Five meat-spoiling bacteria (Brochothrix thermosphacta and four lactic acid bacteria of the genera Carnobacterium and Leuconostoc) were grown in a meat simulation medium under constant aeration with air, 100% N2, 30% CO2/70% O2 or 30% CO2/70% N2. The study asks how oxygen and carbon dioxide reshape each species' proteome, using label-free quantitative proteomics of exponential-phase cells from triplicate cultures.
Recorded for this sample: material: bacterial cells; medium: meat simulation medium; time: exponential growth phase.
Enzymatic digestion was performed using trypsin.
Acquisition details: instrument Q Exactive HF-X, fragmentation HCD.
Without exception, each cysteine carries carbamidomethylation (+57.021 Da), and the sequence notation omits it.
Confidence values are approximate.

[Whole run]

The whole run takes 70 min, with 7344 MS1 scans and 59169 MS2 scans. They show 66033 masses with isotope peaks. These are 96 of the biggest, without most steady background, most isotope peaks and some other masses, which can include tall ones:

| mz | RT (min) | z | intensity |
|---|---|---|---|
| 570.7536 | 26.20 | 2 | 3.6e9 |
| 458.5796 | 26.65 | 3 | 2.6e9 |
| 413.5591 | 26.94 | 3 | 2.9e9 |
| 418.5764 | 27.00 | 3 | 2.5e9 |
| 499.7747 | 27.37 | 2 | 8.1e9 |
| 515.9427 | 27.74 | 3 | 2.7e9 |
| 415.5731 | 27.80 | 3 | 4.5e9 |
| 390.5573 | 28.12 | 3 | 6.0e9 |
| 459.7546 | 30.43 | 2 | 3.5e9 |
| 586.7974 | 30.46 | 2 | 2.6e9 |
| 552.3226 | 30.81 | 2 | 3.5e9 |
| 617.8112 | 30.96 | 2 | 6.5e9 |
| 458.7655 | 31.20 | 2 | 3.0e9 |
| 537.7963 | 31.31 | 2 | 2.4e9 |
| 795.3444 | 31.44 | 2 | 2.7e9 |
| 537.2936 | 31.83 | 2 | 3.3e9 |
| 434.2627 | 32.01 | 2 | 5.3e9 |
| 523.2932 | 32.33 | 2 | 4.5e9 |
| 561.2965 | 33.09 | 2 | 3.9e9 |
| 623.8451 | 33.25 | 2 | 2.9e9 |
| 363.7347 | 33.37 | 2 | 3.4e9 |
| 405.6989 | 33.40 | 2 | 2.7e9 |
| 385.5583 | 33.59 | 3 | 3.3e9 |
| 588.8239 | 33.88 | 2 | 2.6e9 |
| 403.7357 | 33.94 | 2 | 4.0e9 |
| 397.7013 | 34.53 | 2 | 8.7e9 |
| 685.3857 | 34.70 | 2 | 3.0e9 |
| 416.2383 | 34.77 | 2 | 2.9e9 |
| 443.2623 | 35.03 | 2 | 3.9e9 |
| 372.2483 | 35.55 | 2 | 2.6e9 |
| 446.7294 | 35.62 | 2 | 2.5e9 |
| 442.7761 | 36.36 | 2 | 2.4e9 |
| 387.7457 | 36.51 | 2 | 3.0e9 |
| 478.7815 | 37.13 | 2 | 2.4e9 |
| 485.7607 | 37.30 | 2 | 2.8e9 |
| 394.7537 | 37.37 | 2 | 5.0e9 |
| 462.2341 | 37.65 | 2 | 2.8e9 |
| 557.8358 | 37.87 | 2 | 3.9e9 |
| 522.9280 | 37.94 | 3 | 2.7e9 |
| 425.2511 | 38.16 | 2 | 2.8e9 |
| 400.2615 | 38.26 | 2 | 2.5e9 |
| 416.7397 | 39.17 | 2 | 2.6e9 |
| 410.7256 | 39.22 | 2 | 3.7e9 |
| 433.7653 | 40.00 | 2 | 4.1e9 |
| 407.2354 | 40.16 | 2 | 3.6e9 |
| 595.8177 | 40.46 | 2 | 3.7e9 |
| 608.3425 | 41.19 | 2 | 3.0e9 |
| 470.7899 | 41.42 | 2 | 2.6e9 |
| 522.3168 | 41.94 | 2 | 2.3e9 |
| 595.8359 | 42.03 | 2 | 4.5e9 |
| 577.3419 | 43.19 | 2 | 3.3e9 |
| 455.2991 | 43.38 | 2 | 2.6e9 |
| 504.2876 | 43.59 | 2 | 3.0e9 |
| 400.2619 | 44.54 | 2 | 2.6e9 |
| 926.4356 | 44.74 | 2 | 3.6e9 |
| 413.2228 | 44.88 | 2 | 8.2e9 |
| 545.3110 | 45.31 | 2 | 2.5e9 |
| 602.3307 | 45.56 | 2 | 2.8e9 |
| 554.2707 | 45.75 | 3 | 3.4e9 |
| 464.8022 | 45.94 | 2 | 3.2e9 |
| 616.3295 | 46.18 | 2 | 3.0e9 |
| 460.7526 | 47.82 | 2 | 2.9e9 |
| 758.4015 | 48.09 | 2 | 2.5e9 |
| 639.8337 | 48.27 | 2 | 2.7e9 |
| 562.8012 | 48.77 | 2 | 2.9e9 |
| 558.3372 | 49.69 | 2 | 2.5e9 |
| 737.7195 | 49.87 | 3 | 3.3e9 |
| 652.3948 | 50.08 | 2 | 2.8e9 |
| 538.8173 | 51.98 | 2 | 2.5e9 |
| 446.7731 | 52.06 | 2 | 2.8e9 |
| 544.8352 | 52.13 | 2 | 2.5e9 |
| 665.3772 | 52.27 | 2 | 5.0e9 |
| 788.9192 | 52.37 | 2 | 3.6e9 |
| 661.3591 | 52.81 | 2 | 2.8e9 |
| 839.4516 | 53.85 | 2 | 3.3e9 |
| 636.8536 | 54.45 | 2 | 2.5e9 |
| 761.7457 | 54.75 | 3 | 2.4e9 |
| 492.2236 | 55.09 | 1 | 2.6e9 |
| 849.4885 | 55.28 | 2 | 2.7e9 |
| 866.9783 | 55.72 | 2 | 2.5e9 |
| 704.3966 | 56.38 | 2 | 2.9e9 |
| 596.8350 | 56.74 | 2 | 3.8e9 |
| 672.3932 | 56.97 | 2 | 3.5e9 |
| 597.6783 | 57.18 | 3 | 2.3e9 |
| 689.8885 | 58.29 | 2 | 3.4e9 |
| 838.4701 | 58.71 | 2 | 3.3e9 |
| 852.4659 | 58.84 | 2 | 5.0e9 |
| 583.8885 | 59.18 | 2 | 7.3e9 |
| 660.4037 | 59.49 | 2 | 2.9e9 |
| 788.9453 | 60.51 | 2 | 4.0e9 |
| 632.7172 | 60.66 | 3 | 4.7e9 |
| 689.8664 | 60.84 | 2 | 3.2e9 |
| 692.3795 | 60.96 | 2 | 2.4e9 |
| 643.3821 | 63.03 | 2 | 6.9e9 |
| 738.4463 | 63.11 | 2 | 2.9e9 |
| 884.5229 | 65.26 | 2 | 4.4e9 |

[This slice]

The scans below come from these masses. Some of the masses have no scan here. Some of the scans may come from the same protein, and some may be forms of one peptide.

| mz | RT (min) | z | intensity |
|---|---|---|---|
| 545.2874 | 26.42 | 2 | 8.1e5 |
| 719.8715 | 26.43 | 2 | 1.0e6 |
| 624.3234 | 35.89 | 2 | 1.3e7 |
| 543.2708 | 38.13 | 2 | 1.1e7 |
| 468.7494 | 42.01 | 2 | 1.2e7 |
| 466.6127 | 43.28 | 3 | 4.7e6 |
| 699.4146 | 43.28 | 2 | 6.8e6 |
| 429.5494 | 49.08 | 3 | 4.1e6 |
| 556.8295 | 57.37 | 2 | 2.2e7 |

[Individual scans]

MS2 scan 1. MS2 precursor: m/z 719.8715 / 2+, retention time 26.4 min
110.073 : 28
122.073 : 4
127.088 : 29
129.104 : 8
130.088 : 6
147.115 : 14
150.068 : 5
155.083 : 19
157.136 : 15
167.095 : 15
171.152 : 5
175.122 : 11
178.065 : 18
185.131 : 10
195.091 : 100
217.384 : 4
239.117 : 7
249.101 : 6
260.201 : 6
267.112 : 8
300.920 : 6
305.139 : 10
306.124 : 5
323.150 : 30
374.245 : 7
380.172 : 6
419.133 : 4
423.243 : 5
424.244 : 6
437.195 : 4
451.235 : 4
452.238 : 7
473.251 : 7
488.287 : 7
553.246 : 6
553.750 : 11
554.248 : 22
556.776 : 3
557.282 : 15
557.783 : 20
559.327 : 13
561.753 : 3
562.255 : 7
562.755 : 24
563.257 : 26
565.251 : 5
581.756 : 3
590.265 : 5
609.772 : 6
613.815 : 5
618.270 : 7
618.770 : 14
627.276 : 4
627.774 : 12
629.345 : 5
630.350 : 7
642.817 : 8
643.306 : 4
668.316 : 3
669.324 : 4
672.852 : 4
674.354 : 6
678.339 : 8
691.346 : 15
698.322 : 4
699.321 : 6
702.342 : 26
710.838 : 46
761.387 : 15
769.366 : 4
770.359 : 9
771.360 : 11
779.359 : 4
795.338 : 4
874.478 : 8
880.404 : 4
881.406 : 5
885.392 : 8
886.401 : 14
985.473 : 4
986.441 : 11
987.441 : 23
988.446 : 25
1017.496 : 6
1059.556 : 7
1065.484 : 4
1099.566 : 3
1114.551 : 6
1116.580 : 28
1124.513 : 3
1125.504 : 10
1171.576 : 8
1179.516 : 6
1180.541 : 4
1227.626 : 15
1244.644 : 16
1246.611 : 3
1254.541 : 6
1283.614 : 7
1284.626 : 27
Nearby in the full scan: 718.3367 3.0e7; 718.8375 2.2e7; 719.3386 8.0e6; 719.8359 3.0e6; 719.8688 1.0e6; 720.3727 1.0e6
Plausible peptides:
* GHQGGQLSDANNIK (probable)
Peak labels: imm H 110.07, y1-H2O 129.10, y1-NH3 130.09, y1 147.12, a2 167.10, b2 195.09, y2 260.20, b3-H2O 305.14, b3-NH3 306.12, b3 323.15, y3 374.25, b4 380.17, b5 437.20, y4 488.29, y5 559.33, b6 565.25, b12-NH3^2+ 581.76, b12^2+ 590.27, y12-H2O^2+ 613.82, y6 674.35, b7 678.34, y13^2+ 691.35, y7 761.39, y8 874.48, b9 880.40, y10 1059.56, b11 1065.48, y11-NH3 1099.57, y11 1116.58, b12 1179.52, y12-NH3 1227.63, y12 1244.64

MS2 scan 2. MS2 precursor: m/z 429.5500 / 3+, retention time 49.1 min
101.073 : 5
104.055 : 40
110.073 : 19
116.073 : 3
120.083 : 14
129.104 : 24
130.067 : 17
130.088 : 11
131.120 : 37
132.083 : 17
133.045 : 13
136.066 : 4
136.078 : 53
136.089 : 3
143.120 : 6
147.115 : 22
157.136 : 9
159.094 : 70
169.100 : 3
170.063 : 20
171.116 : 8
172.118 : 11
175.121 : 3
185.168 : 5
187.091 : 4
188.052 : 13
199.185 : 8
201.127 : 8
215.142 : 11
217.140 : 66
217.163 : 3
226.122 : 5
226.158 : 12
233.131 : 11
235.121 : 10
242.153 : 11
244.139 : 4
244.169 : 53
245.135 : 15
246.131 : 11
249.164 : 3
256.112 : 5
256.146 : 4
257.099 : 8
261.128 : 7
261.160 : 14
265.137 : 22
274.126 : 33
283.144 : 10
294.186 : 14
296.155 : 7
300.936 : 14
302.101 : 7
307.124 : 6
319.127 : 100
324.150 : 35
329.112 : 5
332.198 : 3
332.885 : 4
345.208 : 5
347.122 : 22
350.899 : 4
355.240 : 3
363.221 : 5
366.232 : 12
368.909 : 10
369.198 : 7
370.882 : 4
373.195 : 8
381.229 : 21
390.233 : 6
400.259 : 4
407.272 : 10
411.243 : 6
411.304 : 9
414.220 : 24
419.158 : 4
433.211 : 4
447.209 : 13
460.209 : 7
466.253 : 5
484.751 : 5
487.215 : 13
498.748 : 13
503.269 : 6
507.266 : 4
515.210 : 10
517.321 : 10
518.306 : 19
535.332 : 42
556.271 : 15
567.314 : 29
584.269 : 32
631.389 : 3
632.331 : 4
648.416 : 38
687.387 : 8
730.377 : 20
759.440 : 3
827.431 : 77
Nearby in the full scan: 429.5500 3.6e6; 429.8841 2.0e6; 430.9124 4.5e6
Plausible peptides:
* ICWPYWHPK (secure)
Peak labels: imm H 110.07, y1-H2O 129.10, y1-NH3 130.09, imm C(cam) 133.05, imm Y 136.08, y1 147.12, imm W 159.09, y2-H2O 226.16, y2 244.17, a2 246.13, b2-H2O 256.11, b2 274.13, y3-H2O 363.22, y3 381.23, y6^2+ 414.22, internal-WPY 447.21, b3 460.21, internal-YWH 487.22, y7-NH3^2+ 498.75, y7^2+ 507.27, y4 567.31, internal-PYWH 584.27, y5 730.38, y6 827.43

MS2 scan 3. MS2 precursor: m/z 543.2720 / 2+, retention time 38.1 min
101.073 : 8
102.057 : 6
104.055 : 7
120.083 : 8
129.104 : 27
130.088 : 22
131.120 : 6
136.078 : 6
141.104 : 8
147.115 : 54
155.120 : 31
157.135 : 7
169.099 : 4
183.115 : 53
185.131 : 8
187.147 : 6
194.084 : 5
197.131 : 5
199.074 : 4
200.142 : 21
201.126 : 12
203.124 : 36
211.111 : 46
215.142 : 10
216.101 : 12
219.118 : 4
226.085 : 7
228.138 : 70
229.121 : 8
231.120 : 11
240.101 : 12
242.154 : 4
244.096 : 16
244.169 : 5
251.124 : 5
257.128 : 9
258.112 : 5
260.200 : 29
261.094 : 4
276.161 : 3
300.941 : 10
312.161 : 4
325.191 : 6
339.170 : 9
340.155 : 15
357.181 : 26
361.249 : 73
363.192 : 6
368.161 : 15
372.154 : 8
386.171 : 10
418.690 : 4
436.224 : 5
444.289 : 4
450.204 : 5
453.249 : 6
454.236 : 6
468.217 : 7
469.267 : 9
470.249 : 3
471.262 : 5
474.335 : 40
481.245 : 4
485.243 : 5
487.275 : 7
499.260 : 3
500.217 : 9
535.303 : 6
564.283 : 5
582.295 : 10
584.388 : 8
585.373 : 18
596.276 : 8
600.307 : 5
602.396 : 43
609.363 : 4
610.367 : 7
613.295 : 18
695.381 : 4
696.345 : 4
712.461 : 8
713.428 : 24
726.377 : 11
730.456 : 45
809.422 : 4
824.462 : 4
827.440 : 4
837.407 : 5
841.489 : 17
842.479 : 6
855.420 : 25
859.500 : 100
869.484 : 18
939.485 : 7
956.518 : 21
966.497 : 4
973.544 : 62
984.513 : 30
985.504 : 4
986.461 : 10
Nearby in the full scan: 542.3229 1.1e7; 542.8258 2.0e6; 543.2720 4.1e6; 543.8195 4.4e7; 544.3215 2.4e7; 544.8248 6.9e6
Plausible peptides:
* VMELSYSEK (probable)
Peak labels: imm E 102.06, imm M 104.06, y1-H2O 129.10, y1-NH3 130.09, imm Y 136.08, y1 147.12, a2 203.12, b2 231.12, y2 276.16, y3 363.19, y5 613.30, y6 726.38, y7-H2O 837.41, y7 855.42, y8 986.46
Apparently also in the isolation window: LNEQQITLK (2+, m/z 543.82): b2 228.14, y2 260.20, b3 357.18, y3 361.25, y4 474.34, b4 485.24, y5 602.40, y6 730.46, b7 827.44, y7 859.50, y8 973.54

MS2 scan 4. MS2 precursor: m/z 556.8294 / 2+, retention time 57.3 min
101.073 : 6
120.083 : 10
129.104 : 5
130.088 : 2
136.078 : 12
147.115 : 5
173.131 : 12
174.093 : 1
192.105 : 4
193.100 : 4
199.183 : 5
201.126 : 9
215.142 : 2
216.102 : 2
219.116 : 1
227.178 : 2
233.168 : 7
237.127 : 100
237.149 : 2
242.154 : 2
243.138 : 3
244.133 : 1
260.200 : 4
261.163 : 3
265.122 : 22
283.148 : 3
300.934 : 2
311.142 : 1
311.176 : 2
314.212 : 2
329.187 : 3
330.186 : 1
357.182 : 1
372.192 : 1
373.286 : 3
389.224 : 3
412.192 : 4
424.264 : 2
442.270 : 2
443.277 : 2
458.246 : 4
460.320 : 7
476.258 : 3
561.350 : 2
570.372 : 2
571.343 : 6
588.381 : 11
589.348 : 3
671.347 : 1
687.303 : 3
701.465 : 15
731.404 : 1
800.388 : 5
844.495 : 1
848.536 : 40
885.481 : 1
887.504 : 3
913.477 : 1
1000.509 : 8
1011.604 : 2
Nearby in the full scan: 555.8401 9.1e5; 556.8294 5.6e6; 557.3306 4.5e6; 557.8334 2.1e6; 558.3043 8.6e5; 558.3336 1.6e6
Plausible peptides:
* TYFIQSLLK (secure)
Peak labels: imm Q 101.07, imm F 120.08, y1-H2O 129.10, y1-NH3 130.09, imm Y 136.08, y1 147.12, internal-SL-CO 173.13, internal-LL-CO 199.18, internal-SL 201.13, internal-QS 216.10, internal-LL 227.18, internal-FI-CO 233.17, a2 237.13, internal-IQ 242.15, y2 260.20, internal-FI 261.16, b2 265.12, internal-YF-CO 283.15, internal-YF 311.14, internal-IQS-H2O 311.18, internal-SLL 314.21, internal-IQS 329.19, y3 373.29, internal-FIQ 389.22, b3 412.19, internal-IQSL 442.27, y4 460.32, internal-FIQS 476.26, y5-H2O 570.37, y5 588.38, y6 701.47, y7 848.54, y8 1011.60

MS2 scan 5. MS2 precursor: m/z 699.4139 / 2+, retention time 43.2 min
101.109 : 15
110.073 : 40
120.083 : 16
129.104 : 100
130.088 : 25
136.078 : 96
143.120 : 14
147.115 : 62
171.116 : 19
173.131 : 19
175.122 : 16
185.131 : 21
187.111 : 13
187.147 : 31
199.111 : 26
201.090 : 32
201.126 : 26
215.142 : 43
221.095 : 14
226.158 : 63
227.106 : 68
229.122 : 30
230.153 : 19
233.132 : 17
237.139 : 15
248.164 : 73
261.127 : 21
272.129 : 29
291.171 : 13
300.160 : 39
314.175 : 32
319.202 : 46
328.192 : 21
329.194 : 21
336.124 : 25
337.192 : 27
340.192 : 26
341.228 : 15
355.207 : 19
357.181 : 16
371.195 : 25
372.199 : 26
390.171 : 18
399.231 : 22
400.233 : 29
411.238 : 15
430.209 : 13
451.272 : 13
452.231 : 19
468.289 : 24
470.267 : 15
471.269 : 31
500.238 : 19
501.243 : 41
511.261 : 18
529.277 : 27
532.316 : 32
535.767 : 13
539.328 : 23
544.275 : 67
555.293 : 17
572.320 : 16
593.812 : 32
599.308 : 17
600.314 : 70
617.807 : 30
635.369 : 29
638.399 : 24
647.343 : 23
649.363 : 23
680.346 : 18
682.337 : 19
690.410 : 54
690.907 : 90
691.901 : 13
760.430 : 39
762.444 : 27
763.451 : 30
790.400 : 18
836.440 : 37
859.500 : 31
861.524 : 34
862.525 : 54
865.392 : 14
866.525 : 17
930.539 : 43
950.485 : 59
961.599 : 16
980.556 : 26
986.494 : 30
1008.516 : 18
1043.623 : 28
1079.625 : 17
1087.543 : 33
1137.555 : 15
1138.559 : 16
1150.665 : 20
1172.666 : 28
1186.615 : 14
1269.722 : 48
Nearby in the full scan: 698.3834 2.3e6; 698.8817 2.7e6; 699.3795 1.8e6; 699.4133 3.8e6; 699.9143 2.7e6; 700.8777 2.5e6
Plausible peptides:
* KPELAVLDNVATK (secure)
Peak labels: a1 101.11, y1-H2O 129.10, y1-NH3 130.09, y1 147.12, b2 226.16, y2-H2O 230.15, y2 248.16, internal-ELA 314.18, y3 319.20, internal-VLD 328.19, b3-H2O 337.19, internal-PEL 340.19, b3 355.21, internal-AVLD 399.23, b4 468.29, y5 532.32, b5 539.33, y12^2+ 635.37, b6 638.40, y6 647.34, parent-H2O^2+ 690.41, parent-NH3^2+ 690.91, y7 760.43, y8 859.50, y9 930.54, b9 980.56, y10 1043.62, b10 1079.63, b11 1150.67, y11 1172.67, y12 1269.72
Apparently also in the isolation window: YGDTVVLTASVGSK (2+, m/z 698.88): b2 221.10, y3 291.17, b3 336.12, y7 649.36, y8 762.44

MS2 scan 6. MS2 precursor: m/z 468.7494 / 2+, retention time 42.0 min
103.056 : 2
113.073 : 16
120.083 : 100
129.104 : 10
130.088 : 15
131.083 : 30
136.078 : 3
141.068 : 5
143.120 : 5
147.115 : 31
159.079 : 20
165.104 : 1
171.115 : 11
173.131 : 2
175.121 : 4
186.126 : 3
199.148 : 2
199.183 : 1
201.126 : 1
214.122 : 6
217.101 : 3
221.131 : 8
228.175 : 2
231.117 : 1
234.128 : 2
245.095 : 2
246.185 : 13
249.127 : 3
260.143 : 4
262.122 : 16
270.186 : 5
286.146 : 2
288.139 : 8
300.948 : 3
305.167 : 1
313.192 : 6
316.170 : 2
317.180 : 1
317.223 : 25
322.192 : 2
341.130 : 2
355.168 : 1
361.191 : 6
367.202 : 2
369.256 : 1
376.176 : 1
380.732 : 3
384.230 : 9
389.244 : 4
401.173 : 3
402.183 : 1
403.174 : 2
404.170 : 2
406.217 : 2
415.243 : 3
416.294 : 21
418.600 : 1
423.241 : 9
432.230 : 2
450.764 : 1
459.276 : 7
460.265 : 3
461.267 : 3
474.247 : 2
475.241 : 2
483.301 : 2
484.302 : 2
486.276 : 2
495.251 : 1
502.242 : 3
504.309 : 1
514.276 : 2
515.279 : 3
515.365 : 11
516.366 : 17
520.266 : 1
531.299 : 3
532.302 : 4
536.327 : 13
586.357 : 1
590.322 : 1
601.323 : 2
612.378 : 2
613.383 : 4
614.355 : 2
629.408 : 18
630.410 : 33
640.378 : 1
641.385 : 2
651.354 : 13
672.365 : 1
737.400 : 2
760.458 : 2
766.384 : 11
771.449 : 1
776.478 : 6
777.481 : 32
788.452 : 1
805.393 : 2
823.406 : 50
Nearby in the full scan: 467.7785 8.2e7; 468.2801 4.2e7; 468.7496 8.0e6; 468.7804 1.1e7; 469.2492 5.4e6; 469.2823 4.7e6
Plausible peptides:
* IGDDITFR (secure)
Peak labels: imm F 120.08, a2 143.12, b2 171.12, y1 175.12, b3 286.15, y2-NH3 305.17, y5-H2O^2+ 317.18, y2 322.19, b4 401.17, y3-NH3 406.22, y3 423.24, y4 536.33, y5 651.35, y6 766.38, y7-H2O 805.39, y7 823.41
Apparently also in the isolation window: GTFNVVAVK (2+, m/z 467.78): y1 147.12, b2 159.08, y2 246.19, y3 317.22, y4 416.29, y5 515.37, y6 629.41, y7 776.48

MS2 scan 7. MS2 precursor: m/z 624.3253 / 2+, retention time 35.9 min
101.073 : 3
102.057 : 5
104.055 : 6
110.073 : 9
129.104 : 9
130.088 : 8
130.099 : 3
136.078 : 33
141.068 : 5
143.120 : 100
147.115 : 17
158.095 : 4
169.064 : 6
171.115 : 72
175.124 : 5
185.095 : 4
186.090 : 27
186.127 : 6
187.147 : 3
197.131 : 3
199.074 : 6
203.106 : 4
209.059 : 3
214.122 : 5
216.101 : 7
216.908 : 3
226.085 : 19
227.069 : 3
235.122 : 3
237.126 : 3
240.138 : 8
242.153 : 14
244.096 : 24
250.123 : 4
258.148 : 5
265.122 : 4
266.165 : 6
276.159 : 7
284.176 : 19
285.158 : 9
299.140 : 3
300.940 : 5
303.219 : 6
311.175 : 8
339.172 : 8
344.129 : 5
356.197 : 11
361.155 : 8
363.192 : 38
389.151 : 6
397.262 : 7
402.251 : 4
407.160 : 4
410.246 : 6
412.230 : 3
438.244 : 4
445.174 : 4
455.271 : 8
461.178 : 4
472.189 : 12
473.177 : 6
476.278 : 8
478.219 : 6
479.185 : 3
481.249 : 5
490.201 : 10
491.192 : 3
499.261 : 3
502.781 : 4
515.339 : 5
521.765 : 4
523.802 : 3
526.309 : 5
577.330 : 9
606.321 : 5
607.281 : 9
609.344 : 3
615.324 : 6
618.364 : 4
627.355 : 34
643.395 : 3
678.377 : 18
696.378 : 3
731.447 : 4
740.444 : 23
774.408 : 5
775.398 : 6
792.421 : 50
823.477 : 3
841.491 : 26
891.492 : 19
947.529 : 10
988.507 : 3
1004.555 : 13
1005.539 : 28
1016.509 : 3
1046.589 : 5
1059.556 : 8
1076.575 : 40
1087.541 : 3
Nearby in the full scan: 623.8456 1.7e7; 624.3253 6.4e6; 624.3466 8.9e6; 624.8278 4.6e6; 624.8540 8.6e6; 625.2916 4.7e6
Plausible peptides:
* ENYTITELHK (secure)
Peak labels: a1 102.06, imm H 110.07, y1-H2O 129.10, y1-NH3 130.09, imm Y 136.08, y1 147.12, a2 216.10, b2-H2O 226.09, b2-NH3 227.07, b2 244.10, y2-H2O 266.17, y2 284.18, b3-H2O 389.15, y3 397.26, b3 407.16, internal-TELH 481.25, b4-H2O 490.20, y8^2+ 502.78, y4 526.31, y5-H2O 609.34, parent-H2O^2+ 615.32, y5 627.36, y6 740.44, y7-H2O 823.48, y7 841.49, y8 1004.56
Apparently also in the isolation window: AVANVNTTISEK (2+, m/z 623.84): b2 171.12, b3 242.15, y2 276.16, b4 356.20, y3 363.19, b5 455.27, y4 476.28, y5 577.33, y6 678.38, y7 792.42, y8 891.49, y9 1005.54, y10 1076.58

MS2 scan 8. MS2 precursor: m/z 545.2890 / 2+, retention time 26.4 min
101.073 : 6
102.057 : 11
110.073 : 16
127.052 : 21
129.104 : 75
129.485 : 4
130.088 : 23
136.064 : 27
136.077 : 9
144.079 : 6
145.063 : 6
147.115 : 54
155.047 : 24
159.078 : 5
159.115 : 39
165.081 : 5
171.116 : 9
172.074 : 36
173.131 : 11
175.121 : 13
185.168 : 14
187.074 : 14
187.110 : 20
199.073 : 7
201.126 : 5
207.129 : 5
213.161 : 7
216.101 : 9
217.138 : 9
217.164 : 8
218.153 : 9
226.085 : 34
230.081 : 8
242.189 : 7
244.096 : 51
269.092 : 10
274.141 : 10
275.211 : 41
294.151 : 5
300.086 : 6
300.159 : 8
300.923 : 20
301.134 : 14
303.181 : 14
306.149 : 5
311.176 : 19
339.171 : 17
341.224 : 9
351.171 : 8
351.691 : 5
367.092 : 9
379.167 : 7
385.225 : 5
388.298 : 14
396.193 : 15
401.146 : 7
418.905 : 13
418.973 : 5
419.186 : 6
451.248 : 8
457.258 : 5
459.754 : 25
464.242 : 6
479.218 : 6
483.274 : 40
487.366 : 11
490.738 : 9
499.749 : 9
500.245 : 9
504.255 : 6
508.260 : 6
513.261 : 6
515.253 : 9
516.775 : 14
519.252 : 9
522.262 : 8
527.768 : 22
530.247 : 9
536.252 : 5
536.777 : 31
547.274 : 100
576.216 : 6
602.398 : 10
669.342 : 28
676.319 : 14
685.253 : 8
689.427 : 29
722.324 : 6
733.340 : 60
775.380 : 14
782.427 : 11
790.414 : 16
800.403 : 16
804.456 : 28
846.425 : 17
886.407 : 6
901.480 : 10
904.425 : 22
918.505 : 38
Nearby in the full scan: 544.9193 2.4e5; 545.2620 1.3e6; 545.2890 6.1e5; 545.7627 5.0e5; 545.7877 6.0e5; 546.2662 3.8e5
Plausible peptides:
* GNNDSDVIKK (secure)
Peak labels: y1-H2O 129.10, y1-NH3 130.09, a2 144.08, y1 147.12, b2-NH3 155.05, b2 172.07, b3-NH3 269.09, y2 275.21, y3 388.30, b4 401.15, y8^2+ 459.75, y4 487.37, y9-NH3^2+ 508.26, y9^2+ 516.78, parent-NH3^2+ 536.78, y5 602.40, b7-NH3 685.25, y6 689.43, y7 804.46, y8-NH3 901.48, y8 918.51

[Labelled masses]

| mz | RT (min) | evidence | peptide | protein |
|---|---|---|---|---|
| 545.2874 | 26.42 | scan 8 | GNNDSDVIKK | DUF853 domain-containing protein (A0A291BUX7) |
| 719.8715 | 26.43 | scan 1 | GHQGGQLSDANNIK | DUF853 domain-containing protein (A0A291BUX7) |
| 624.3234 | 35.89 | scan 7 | ENYTITELHK | DUF853 domain-containing protein (A0A291BUX7) |
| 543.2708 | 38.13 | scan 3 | VMELSYSEK | DUF853 domain-containing protein (A0A291BUX7) |
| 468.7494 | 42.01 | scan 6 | IGDDITFR | DUF853 domain-containing protein (A0A291BUX7) |
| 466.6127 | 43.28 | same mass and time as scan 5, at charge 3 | KPELAVLDNVATK | DUF853 domain-containing protein (A0A291BUX7) |
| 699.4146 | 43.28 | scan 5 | KPELAVLDNVATK | DUF853 domain-containing protein (A0A291BUX7) |
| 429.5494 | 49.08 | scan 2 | ICWPYWHPK | DUF853 domain-containing protein (A0A291BUX7) |
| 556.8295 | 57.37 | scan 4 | TYFIQSLLK | DUF853 domain-containing protein (A0A291BUX7) |

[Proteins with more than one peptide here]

- Scans 1, 2, 3, 4, 5, 6, 7 and 8: 8 peptides of DUF853 domain-containing protein (CNY62_00580, A0A291BUX7). These scans cover residues 1155-1164, 1218-1227, 1267-1275, 1311-1324, 1382-1390, 1407-1415, 1509-1516 and 1645-1657 of its 1723 residues.